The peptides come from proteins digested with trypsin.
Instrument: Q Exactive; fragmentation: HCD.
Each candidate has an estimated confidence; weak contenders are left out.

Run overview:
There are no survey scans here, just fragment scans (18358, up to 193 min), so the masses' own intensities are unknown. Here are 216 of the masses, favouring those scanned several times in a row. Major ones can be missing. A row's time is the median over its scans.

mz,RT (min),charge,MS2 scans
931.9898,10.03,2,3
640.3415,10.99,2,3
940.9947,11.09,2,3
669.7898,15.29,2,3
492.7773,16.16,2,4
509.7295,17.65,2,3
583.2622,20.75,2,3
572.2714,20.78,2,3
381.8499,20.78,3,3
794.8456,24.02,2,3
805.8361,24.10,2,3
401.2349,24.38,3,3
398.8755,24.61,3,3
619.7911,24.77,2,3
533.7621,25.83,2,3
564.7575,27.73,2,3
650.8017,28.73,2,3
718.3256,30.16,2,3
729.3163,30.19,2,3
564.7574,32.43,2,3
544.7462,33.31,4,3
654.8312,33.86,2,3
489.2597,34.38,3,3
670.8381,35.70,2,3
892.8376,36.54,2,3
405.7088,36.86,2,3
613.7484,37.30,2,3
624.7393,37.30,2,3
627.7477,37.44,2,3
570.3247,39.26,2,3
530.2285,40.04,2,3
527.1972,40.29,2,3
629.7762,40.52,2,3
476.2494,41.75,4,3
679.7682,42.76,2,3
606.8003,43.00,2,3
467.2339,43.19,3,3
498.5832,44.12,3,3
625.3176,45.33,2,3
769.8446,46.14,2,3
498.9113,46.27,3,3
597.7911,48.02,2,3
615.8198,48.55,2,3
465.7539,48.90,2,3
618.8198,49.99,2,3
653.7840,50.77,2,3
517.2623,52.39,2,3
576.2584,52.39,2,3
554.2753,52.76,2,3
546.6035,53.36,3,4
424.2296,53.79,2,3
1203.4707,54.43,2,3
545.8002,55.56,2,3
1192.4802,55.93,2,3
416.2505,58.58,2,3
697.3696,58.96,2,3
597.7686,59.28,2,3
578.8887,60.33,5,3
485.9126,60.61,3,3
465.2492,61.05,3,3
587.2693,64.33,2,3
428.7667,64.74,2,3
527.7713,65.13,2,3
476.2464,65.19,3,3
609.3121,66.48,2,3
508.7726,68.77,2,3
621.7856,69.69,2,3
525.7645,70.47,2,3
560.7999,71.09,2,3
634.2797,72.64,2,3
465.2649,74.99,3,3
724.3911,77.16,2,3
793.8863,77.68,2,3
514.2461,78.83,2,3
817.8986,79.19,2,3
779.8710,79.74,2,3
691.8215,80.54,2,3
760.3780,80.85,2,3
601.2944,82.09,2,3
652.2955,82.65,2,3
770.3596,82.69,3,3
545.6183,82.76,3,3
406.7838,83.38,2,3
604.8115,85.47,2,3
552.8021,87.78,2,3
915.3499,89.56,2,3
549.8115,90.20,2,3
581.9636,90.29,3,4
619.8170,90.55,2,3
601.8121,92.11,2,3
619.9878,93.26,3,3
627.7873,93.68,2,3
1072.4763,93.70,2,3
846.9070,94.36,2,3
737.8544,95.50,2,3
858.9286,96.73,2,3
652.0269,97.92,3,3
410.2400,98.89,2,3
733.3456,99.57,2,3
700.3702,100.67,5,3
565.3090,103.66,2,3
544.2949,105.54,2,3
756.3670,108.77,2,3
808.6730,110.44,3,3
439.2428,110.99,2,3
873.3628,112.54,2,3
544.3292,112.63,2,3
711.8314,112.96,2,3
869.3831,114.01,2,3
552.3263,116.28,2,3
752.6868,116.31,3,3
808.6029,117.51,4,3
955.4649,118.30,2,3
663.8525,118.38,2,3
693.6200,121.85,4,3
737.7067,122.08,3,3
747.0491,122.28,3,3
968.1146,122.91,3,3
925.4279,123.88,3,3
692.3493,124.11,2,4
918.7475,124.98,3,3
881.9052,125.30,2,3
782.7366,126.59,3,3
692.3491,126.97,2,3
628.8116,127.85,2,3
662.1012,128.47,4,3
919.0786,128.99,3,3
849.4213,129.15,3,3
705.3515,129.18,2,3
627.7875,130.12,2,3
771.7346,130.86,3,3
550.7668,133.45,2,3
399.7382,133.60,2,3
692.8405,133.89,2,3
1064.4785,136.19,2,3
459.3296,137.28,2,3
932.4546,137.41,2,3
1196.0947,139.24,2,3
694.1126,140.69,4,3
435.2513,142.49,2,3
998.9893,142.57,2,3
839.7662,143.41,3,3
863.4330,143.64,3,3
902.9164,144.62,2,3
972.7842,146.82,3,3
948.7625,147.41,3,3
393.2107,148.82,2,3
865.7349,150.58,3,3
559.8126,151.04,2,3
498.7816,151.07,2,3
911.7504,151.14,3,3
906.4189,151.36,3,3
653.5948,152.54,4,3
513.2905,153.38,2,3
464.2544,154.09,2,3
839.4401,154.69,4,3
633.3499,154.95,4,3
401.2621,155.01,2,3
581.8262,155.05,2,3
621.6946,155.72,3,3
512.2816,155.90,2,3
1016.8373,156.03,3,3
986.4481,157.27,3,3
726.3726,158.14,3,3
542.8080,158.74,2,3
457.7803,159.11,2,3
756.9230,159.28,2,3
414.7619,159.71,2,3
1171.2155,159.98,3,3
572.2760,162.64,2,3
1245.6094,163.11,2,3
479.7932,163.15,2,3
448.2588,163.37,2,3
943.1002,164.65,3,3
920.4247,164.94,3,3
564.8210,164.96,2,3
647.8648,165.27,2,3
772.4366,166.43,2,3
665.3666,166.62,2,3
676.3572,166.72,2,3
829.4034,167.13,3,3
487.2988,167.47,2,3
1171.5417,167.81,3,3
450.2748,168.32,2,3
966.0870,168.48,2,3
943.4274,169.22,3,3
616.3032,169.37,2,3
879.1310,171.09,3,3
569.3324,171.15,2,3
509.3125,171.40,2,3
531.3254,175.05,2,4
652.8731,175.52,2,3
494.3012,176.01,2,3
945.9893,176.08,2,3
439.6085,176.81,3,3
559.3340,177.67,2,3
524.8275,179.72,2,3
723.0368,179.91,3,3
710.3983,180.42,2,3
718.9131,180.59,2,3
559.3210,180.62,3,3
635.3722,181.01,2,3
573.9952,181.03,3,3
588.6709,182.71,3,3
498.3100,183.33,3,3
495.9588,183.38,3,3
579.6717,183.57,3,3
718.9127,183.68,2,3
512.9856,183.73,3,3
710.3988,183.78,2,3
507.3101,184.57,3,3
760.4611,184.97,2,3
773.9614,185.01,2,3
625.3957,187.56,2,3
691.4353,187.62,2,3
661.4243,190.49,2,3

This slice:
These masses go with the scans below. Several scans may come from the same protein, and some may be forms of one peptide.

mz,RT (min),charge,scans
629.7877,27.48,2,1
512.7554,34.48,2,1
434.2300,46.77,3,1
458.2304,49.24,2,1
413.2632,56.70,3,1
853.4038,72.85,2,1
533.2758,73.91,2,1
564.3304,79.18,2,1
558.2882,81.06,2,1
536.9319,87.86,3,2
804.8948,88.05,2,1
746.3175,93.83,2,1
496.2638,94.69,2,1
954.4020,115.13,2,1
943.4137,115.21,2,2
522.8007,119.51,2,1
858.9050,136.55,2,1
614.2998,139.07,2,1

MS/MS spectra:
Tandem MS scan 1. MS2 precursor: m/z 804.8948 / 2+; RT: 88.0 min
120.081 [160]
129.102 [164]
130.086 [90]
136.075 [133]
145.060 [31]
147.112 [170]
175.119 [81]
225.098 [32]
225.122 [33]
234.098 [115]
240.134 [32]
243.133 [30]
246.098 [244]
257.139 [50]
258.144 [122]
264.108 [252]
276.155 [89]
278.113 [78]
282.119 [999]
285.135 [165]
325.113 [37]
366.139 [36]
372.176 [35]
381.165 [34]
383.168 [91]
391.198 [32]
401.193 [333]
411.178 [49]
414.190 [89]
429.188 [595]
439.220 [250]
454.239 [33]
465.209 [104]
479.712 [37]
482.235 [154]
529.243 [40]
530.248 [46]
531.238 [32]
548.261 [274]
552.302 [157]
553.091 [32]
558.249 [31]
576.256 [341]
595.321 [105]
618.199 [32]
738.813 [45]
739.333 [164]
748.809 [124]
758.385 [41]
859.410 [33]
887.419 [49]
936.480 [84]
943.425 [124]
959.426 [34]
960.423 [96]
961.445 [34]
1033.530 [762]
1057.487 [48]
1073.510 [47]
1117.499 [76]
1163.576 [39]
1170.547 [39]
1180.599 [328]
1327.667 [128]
Matched peaks: {"147.112": "y1", "276.155": "y2", "439.220": "y3", "552.302": "y4", "936.480": "y8", "1033.530": "y9", "1180.599": "y10", "1327.667": "y11", "145.060": "b2", "282.119": "b3", "429.188": "b4", "576.256": "b5", "479.712": "b9²⁺", "1057.487": "b10", "529.243": "b10²⁺", "129.102": "y1-H2O", "130.086": "y1-NH3", "258.144": "y2-H2O", "1163.576": "y10-NH3", "264.108": "b3-H2O", "411.178": "b4-H2O", "558.249": "b5-H2O", "401.193": "a4", "548.261": "a5", "225.098": "internal-SH", "257.139": "internal-HF-CO", "285.135": "internal-HF", "383.168": "internal-PGNN", "482.235": "internal-PGNNV", "595.321": "internal-PGNNVI", "120.081": "imm(F)", "136.075": "imm(Y)"}
Matches: {"GSHFFPGNNVIYEK": "99%"}

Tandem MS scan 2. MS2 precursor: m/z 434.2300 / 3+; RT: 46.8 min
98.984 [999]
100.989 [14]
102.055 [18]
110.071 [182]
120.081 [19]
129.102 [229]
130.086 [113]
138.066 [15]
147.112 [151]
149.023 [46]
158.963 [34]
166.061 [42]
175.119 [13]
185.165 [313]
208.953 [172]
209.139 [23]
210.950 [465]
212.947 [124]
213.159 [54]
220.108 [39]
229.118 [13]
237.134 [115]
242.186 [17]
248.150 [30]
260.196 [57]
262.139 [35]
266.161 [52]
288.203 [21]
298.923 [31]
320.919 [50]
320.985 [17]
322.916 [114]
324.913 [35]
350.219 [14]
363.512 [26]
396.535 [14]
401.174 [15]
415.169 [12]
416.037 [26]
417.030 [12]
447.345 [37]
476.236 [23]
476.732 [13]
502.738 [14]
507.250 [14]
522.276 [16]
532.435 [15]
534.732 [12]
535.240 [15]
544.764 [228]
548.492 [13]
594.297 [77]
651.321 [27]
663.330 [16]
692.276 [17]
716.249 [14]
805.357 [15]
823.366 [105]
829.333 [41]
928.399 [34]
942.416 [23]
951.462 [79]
Matched peaks: {"147.112": "y1", "260.196": "y2", "522.276": "y4", "651.321": "y5", "823.366": "y7", "951.462": "y8", "476.236": "y8²⁺", "544.764": "y9²⁺", "363.512": "y9³⁺", "594.297": "y10²⁺", "396.535": "y10³⁺", "213.159": "b2", "350.219": "b3", "928.399": "b8", "129.102": "y1-H2O", "130.086": "y1-NH3", "242.186": "y2-H2O", "805.357": "y7-H2O", "185.165": "a2", "102.055": "imm(E)", "110.071": "imm(H)"}
Matches: {"IVHKGDEC[+45.9877]ILK": "90%"}

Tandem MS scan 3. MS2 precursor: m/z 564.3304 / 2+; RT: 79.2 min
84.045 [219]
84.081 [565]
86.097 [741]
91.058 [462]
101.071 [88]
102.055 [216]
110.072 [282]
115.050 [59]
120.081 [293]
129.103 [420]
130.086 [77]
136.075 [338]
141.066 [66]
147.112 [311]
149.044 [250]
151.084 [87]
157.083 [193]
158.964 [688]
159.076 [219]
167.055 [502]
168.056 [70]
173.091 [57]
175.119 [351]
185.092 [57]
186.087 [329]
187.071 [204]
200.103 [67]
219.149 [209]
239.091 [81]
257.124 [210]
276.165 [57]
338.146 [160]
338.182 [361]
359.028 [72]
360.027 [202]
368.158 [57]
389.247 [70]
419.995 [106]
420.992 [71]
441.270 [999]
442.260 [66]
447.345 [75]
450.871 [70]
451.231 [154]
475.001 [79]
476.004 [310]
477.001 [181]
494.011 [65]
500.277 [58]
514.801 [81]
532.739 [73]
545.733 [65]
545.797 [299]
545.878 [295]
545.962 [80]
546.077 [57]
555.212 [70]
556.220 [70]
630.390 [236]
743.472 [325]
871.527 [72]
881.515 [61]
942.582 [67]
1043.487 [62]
Matched peaks: {"175.119": "y1", "276.165": "y2", "389.247": "y3", "630.390": "y5", "743.472": "y6", "871.527": "y7", "942.582": "y8", "186.087": "b2", "257.124": "b3", "368.158": "b4-NH3", "84.045": "imm(Q-NH3)", "86.097": "imm(L/I)", "101.071": "imm(Q)"}
Matches: {"ANAQIQILTR": "99%"}

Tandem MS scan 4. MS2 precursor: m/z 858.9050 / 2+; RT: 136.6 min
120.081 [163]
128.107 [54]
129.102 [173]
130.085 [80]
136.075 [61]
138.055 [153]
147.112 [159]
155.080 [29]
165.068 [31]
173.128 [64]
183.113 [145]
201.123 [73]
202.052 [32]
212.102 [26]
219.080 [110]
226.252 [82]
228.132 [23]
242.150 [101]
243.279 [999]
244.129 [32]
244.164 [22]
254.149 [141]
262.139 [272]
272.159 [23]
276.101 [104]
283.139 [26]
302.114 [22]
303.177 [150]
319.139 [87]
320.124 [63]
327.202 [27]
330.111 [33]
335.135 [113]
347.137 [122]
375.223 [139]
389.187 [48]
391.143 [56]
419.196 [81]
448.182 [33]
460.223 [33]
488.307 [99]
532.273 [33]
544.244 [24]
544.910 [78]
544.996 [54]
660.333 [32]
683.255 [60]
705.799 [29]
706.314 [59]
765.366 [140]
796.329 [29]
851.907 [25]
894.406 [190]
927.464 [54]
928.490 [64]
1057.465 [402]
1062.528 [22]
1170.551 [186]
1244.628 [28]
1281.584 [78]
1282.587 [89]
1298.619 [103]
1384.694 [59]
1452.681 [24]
Matched peaks: {"147.112": "y1", "262.139": "y2", "375.223": "y3", "488.307": "y4", "765.366": "y6", "894.406": "y7", "1057.465": "y8", "1170.551": "y9", "1298.619": "y10", "201.123": "b2", "272.159": "b3", "419.196": "b4", "660.333": "b6", "129.102": "y1-H2O", "130.085": "y1-NH3", "244.129": "y2-H2O", "1281.584": "y10-NH3", "1452.681": "y12-CH4SO", "183.113": "b2-H2O", "254.149": "b3-H2O", "173.128": "a2", "244.164": "a3", "219.080": "internal-AM[+15.9949]", "242.150": "internal-QL", "276.101": "internal-M[+15.9949]Q", "302.114": "internal-TAM[+15.9949]-H2O", "320.124": "internal-TAM[+15.9949]", "347.137": "internal-AM[+15.9949]Q", "389.187": "internal-M[+15.9949]QL", "391.143": "internal-C[+45.9877]QL", "448.182": "internal-TAM[+15.9949]Q", "460.223": "internal-AM[+15.9949]QL", "136.075": "imm(Y)", "1282.587": "y10-NH3 M+1"}
Matches: {"VTAM[+15.9949]QLYEC[+45.9877]QLIDK": "90%"}

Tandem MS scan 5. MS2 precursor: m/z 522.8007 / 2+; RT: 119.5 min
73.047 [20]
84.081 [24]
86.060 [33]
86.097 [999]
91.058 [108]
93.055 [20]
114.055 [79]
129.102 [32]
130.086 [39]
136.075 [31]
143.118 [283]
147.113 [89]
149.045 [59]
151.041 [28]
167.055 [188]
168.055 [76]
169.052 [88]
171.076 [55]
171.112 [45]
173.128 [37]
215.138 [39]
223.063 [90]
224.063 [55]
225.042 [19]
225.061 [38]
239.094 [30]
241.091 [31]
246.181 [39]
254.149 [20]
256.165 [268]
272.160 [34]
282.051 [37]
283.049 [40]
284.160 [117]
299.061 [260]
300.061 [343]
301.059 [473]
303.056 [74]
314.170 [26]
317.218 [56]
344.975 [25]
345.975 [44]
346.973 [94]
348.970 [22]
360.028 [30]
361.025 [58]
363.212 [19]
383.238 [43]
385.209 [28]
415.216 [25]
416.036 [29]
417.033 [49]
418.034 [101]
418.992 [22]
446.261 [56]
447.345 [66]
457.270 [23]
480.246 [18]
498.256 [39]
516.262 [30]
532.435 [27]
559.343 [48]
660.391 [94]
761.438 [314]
Matched peaks: {"147.113": "y1", "246.181": "y2", "317.218": "y3", "446.261": "y4", "559.343": "y5", "660.391": "y6", "761.438": "y7", "114.055": "b1", "171.076": "b2", "284.160": "b3", "385.209": "b4", "129.102": "y1-H2O", "130.086": "y1-NH3", "457.270": "y9-H2O²⁺", "86.060": "a1", "256.165": "a3", "143.118": "internal-GI-CO", "171.112": "internal-GI", "215.138": "internal-IT", "254.149": "internal-GIT-H2O", "272.160": "internal-GIT", "314.170": "internal-IEA", "415.216": "internal-TIEA", "84.081": "imm(K-NH3)", "86.097": "imm(L/I)"}
Matches: {"[Acetyl]-AGITTIEAVK": "99%"}

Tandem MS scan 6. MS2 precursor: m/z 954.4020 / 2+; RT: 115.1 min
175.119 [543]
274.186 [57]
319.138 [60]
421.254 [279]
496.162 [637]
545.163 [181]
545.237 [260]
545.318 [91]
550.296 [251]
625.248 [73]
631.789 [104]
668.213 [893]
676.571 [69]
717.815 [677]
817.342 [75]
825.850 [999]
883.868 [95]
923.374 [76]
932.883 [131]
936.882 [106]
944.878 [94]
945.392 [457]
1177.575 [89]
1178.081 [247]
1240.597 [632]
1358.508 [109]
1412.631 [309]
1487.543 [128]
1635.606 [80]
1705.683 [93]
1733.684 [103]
Matched peaks: {"175.119": "y1", "274.186": "y2", "421.254": "y3", "550.296": "y4", "1240.597": "y10", "1412.631": "y12", "496.162": "b5", "668.213": "b7", "1358.508": "b13", "1487.543": "b14", "1733.684": "b16", "1705.683": "a16", "945.392": "precursor-H2O²⁺"}
Matches: {"AADTDGDGQVNYEEFVR + a sodium ion in place of a proton (+21.982 Da) (site open)": "40%"}

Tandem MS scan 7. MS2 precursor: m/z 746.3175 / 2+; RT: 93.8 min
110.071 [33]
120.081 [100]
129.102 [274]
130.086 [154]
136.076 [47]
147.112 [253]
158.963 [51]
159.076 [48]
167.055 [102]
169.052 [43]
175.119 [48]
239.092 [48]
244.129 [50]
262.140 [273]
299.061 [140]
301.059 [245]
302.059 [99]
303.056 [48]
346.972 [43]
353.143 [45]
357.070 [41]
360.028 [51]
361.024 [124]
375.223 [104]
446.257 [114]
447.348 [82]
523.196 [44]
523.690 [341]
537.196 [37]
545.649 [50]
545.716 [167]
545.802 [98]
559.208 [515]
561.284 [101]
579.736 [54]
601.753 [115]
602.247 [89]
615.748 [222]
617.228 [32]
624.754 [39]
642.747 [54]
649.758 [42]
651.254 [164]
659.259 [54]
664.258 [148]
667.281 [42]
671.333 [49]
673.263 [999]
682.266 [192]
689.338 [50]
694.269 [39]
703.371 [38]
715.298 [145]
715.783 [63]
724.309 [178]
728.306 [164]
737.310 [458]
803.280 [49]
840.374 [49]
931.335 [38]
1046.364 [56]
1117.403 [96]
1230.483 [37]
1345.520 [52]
Matched peaks: {"147.112": "y1", "262.140": "y2", "375.223": "y3", "446.257": "y4", "561.284": "y5", "689.338": "y6", "667.281": "y11²⁺", "159.076": "b2", "803.280": "b7", "931.335": "b8", "1046.364": "b9", "1117.403": "b10", "1230.483": "b11", "1345.520": "b12", "129.102": "y1-H2O", "130.086": "y1-NH3", "244.129": "y2-H2O", "671.333": "y6-H2O", "737.310": "precursor-H2O²⁺", "136.076": "imm(Y)"}
Matches: {"TGSQYDIQDAIDK and a calcium ion in place of two protons (+37.947 Da), position not fixed by the fragments": "90%"}

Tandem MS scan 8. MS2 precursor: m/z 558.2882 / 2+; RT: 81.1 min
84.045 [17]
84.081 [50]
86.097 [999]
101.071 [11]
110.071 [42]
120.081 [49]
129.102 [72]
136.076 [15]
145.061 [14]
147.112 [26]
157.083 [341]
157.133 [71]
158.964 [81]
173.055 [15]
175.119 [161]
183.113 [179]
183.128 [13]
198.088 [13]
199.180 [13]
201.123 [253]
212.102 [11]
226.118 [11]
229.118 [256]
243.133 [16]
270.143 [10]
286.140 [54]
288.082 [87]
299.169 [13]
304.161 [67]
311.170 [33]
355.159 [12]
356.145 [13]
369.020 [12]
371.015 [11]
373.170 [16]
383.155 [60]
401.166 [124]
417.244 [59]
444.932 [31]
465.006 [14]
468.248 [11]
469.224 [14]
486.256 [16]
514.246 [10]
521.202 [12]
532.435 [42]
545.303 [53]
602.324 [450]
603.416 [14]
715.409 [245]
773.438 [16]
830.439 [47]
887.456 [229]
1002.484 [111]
Matched peaks: {"175.119": "y1", "304.161": "y2", "417.244": "y3", "545.303": "y4", "602.324": "y5", "715.409": "y6", "830.439": "y7", "887.456": "y8", "1002.484": "y9", "229.118": "b2", "286.140": "b3", "401.166": "b4", "514.246": "b5", "383.155": "b4-H2O", "201.123": "a2", "373.170": "a4", "486.256": "a5", "145.061": "internal-DG-CO", "173.055": "internal-DG", "243.133": "internal-IE", "288.082": "internal-DGD", "299.169": "internal-LGQ", "84.045": "imm(E-H2O)", "86.097": "imm(L/I)", "101.071": "imm(Q)"}
Matches: {"LDGDLGQIER": "99%"}

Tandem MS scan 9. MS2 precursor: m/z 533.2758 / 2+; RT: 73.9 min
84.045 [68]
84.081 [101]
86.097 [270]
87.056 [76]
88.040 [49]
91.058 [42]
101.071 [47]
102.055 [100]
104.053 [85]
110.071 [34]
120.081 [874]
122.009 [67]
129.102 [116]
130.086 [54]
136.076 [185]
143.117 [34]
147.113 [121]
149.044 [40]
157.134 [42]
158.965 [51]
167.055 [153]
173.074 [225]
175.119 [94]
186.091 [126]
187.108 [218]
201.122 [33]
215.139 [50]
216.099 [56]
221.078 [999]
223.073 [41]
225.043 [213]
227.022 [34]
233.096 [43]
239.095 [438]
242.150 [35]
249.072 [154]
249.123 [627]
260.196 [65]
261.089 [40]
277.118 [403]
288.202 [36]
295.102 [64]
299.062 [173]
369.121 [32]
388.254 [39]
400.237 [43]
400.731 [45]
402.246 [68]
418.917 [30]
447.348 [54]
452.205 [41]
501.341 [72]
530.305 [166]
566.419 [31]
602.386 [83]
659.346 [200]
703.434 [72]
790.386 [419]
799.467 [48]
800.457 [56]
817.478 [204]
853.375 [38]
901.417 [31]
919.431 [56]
Matched peaks: {"147.113": "y1", "260.196": "y2", "388.254": "y3", "501.341": "y4", "602.386": "y5", "703.434": "y6", "817.478": "y7", "249.072": "b2", "919.431": "b8", "129.102": "y1-H2O", "130.086": "y1-NH3", "799.467": "y7-H2O", "800.457": "y7-NH3", "400.237": "y7-H2O²⁺", "400.731": "y7-NH3²⁺", "901.417": "b8-H2O", "122.009": "a1", "221.078": "a2", "84.045": "imm(Q-NH3)", "84.081": "imm(K-NH3)", "86.097": "imm(L/I)", "87.056": "imm(N)", "101.071": "imm(Q)"}
Matches: {"C[+45.9877]VNTTLQIK": "90%"}
Probably co-isolated: FEMEQNLR (2+, m/z 533.75): y1 175.119, b2 277.118, y2 288.202, y3 402.246, y4 530.305, y5 659.346, y6 790.386

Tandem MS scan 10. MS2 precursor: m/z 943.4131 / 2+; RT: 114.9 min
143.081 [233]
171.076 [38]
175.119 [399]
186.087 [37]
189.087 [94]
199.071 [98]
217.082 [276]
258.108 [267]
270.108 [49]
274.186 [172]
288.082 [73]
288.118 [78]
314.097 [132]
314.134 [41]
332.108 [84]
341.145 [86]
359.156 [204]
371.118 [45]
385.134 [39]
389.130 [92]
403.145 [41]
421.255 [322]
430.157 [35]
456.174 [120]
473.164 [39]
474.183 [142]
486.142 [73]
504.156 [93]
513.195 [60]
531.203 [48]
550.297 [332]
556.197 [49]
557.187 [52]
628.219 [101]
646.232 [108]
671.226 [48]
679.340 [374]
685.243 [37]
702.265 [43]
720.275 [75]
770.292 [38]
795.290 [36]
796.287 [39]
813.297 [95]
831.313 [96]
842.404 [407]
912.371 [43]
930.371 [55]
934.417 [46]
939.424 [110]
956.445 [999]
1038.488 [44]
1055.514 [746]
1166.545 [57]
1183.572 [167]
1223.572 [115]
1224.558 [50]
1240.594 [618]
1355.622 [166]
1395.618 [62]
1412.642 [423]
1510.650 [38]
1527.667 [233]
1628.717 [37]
Matched peaks: {"175.119": "y1", "274.186": "y2", "421.255": "y3", "550.297": "y4", "679.340": "y5", "842.404": "y6", "956.445": "y7", "1055.514": "y8", "1183.572": "y9", "1240.594": "y10", "1355.622": "y11", "1412.642": "y12", "1527.667": "y13", "1628.717": "y14", "143.081": "b2", "258.108": "b3", "359.156": "b4", "474.183": "b5", "531.203": "b6", "646.232": "b7", "831.313": "b9", "930.371": "b10", "939.424": "y7-NH3", "1038.488": "y8-NH3", "1166.545": "y9-NH3", "1223.572": "y10-NH3", "1395.618": "y12-NH3", "1510.650": "y13-NH3", "341.145": "b4-H2O", "456.174": "b5-H2O", "513.195": "b6-H2O", "628.219": "b7-H2O", "685.243": "b8-H2O", "813.297": "b9-H2O", "912.371": "b10-H2O", "186.087": "internal-GQ", "189.087": "internal-DT-CO", "199.071": "internal-DT-H2O", "217.082": "internal-DT", "270.108": "internal-ADT-H2O", "288.082": "internal-DGD", "288.118": "internal-ADT", "314.097": "internal-DTD-H2O", "332.108": "internal-DTD", "389.130": "internal-DTDG", "403.145": "internal-ADTD"}
Matches: {"AADTDGDGQVNYEEFVR": "99%"}

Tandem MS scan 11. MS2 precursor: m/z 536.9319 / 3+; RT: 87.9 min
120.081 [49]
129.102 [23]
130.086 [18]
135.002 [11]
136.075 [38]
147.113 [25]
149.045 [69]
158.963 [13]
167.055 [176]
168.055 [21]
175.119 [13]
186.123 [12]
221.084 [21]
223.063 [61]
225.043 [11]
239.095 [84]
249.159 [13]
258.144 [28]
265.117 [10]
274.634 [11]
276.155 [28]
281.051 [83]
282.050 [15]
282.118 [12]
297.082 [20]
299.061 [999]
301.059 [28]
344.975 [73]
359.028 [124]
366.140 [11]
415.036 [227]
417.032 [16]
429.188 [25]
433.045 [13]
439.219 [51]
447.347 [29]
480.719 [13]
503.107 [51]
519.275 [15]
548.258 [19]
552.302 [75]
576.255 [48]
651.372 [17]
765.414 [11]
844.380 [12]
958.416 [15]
The same neutral mass as scan 1, in a different charge state and at about the same time. The peaks in common include scan 1's b3, b4, b5, y1, y2, y3 and y4.
Matched peaks: {"147.113": "y1", "276.155": "y2", "439.219": "y3", "552.302": "y4", "651.372": "y5", "765.414": "y6", "282.118": "b3", "429.188": "b4", "576.255": "b5", "844.380": "b8", "958.416": "b9", "129.102": "y1-H2O", "130.086": "y1-NH3", "258.144": "y2-H2O", "548.258": "a5", "120.081": "imm(F)", "136.075": "imm(Y)"}
Matches: {"GSHFFPGNNVIYEK": "99%"}

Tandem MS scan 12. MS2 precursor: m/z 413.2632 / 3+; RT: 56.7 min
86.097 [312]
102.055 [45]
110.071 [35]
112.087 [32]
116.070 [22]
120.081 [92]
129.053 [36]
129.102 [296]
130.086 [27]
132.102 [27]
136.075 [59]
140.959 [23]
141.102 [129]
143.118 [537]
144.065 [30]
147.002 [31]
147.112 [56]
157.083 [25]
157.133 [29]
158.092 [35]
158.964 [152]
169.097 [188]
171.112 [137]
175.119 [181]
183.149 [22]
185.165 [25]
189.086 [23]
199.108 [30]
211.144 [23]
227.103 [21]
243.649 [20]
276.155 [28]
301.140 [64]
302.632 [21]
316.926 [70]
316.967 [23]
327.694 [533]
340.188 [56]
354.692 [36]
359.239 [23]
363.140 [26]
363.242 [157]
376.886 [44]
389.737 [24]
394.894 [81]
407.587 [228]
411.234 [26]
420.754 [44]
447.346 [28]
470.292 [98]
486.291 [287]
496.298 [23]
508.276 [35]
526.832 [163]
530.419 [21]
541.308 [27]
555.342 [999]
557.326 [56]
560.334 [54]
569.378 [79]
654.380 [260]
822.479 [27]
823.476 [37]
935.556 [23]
Matched peaks: {"175.119": "y1", "359.239": "y3", "569.378": "y5", "363.242": "y6²⁺", "420.754": "y7²⁺", "470.292": "y8²⁺", "526.832": "y9²⁺", "555.342": "y10²⁺", "158.092": "y1-NH3", "823.476": "y7-NH3", "169.097": "b2-NH3", "141.102": "b3-H2O²⁺", "407.587": "precursor-NH3³⁺", "143.118": "internal-GL-CO", "171.112": "internal-GL", "183.149": "internal-PL-CO", "211.144": "internal-PL", "86.097": "imm(L/I)", "112.087": "imm(R-NH3)"}
Matches: {"KGLVDRPLALR": "99%"}

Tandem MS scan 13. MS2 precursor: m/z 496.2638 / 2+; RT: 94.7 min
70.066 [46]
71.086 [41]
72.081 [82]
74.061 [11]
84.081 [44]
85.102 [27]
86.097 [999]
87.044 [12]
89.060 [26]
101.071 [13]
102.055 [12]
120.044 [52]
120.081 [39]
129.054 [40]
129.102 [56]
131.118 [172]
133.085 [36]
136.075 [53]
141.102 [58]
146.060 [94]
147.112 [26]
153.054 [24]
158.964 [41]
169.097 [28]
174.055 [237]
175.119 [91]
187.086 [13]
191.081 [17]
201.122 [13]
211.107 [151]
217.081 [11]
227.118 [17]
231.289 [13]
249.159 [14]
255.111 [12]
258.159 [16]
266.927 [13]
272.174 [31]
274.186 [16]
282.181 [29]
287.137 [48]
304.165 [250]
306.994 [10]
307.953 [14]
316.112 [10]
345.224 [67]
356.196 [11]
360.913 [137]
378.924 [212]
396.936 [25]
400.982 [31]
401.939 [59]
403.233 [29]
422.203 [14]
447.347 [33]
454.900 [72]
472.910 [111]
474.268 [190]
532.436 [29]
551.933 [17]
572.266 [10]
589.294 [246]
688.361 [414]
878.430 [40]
Matched peaks: {"175.119": "y1", "274.186": "y2", "345.224": "y3", "474.268": "y4", "589.294": "y5", "688.361": "y6", "878.430": "y7", "304.165": "b2", "403.233": "b3", "572.266": "y5-NH3", "316.112": "internal-DEA", "72.081": "imm(V)", "86.097": "imm(L/I)", "102.055": "imm(E)"}
Matches: {"LW[Trp->Kynurenin]VDEAVR": "90%"}

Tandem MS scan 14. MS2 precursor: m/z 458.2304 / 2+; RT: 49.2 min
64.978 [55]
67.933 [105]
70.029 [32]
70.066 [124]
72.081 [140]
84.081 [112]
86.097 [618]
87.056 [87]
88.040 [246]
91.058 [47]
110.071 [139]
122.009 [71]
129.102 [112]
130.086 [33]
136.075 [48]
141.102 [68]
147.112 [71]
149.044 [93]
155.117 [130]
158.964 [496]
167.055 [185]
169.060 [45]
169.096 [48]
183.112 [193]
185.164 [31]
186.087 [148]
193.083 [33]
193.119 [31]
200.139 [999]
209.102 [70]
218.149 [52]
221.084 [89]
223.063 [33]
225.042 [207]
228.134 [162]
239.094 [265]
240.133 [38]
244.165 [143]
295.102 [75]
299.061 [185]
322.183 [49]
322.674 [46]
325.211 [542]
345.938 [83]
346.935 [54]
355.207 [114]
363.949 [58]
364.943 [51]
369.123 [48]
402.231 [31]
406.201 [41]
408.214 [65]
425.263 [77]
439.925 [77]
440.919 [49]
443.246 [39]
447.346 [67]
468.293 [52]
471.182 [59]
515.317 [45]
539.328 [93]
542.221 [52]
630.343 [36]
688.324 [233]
Matched peaks: {"147.112": "y1", "218.149": "y2", "355.207": "y3", "468.293": "y4", "539.328": "y5", "688.324": "y6", "228.134": "b2", "129.102": "y1-H2O", "130.086": "y1-NH3", "87.056": "a1", "200.139": "a2", "471.182": "internal-C[+45.9877]AIH", "84.081": "imm(K-NH3)", "86.097": "imm(L/I)", "110.071": "imm(H)"}
Matches: {"NLC[+45.9877]AIHAK": "90%"}
Protein: Histone H3.3 (HTR4, P59169) (or a close relative)

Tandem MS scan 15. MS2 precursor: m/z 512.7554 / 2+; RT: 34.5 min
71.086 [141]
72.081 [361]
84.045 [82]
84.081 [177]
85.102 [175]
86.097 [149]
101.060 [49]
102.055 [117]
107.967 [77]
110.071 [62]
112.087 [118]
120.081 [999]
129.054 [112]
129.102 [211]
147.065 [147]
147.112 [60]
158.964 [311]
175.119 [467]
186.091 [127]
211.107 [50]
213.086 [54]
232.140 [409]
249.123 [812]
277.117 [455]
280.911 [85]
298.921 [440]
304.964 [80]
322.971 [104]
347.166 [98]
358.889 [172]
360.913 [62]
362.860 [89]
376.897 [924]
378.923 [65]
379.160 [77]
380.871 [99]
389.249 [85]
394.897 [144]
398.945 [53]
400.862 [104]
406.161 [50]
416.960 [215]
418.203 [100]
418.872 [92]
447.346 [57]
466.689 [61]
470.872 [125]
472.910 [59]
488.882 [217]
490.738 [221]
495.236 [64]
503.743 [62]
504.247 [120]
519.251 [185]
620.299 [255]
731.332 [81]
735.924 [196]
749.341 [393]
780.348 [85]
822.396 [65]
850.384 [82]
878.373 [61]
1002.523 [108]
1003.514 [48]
Matched peaks: none
Matches: unidentified

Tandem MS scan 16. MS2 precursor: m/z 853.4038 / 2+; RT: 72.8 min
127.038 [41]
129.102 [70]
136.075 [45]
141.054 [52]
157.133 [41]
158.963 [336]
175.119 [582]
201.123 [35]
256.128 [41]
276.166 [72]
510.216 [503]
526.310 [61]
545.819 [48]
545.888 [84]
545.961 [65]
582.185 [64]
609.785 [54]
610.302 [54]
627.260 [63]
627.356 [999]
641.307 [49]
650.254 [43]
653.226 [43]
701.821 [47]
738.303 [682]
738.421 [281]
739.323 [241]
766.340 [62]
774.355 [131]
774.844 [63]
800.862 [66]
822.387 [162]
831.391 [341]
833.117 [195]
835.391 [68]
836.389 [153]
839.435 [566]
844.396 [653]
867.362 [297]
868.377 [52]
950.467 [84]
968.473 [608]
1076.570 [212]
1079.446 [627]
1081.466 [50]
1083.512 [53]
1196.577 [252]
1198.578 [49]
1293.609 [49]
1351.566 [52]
Matched peaks: {"175.119": "y1", "276.166": "y2", "526.310": "y4", "627.356": "y5", "839.435": "y7", "968.473": "y8", "1083.512": "y9", "1196.577": "y10", "201.123": "b2", "510.216": "b5", "867.362": "b8", "1079.446": "b10", "766.340": "b14²⁺", "950.467": "y8-H2O", "844.396": "precursor-H2O²⁺"}
Matches: {"VTATDLDEPDTLHTR with a sodium ion in place of a proton (+21.982 Da) (unlocalised)": "90%"}

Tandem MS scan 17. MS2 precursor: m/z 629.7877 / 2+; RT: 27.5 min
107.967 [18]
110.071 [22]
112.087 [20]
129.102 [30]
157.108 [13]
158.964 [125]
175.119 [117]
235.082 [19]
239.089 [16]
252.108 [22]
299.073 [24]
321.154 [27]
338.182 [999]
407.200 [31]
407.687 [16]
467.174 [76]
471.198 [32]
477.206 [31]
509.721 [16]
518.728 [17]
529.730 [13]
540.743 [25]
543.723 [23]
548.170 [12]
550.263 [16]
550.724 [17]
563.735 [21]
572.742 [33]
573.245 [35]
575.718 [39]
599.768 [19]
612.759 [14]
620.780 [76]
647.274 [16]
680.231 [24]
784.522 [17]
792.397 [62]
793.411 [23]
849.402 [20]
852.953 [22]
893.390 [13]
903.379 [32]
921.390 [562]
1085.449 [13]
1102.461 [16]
Matched peaks: {"175.119": "y1", "338.182": "y2", "550.263": "y4", "792.397": "y6", "529.730": "y8²⁺", "573.245": "y9²⁺", "467.174": "b4", "921.390": "b8", "157.108": "y1-H2O", "321.154": "y2-NH3", "647.274": "y5-NH3", "903.379": "b8-H2O", "620.780": "precursor-H2O²⁺", "112.087": "imm(R-NH3)"}
Matches: {"ISEDKNPDYR plus a sodium ion in place of a proton (+21.982 Da), site not determined": "90%"}

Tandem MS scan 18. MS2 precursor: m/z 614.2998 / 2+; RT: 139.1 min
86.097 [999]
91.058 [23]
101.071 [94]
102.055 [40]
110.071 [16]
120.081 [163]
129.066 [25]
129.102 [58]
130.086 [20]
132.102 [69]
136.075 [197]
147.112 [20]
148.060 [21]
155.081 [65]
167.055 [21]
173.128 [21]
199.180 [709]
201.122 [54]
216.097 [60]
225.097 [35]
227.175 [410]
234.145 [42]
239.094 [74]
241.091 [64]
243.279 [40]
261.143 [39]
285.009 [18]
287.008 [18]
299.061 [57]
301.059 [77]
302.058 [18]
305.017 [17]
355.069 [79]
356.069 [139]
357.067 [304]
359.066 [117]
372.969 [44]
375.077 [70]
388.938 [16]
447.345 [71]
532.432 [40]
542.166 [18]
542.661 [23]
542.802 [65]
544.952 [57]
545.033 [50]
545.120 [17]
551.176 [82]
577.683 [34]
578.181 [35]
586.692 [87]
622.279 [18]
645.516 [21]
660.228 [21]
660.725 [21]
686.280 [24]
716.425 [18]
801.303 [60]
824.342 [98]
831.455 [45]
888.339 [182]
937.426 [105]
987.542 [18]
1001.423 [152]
Matched peaks: {"147.112": "y1", "234.145": "y2", "686.280": "y5", "801.303": "y6", "888.339": "y7", "1001.423": "y8", "227.175": "b2", "129.102": "y1-H2O", "130.086": "y1-NH3", "622.279": "y5-CH4SO", "824.342": "y7-CH4SO", "937.426": "y8-CH4SO", "199.180": "a2", "173.128": "internal-LS-CO", "201.122": "internal-LS", "86.097": "imm(L/I)"}
Matches: {"LLLSDM[Oxidation]W[Dioxidation]SSK": "85%"}

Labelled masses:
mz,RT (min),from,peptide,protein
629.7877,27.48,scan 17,ISEDKNPDYR + a sodium ion in place of a proton (+21.982 Da) (site open),-
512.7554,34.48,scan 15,not assigned,-
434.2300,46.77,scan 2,IVHKGDEC[+45.9877]ILK,-
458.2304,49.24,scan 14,NLC[+45.9877]AIHAK,HTR4 (or a close relative)
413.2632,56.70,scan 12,KGLVDRPLALR,-
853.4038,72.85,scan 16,"VTATDLDEPDTLHTR plus a sodium ion in place of a proton (+21.982 Da), site not determined",-
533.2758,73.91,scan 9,C[+45.9877]VNTTLQIK,-
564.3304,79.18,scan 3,ANAQIQILTR,-
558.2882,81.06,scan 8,LDGDLGQIER,-
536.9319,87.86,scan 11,GSHFFPGNNVIYEK,-
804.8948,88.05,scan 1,GSHFFPGNNVIYEK,-
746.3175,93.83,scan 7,TGSQYDIQDAIDK with a calcium ion in place of two protons (+37.947 Da); the site is not settled,-
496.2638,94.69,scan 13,LW[Trp->Kynurenin]VDEAVR,-
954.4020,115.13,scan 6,"AADTDGDGQVNYEEFVR plus a sodium ion in place of a proton (+21.982 Da), site not determined (only a guess)",-
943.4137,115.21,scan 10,AADTDGDGQVNYEEFVR,-
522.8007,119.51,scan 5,[Acetyl]-AGITTIEAVK,-
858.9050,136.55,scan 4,VTAM[+15.9949]QLYEC[+45.9877]QLIDK,-
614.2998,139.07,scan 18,LLLSDM[Oxidation]W[Dioxidation]SSK,-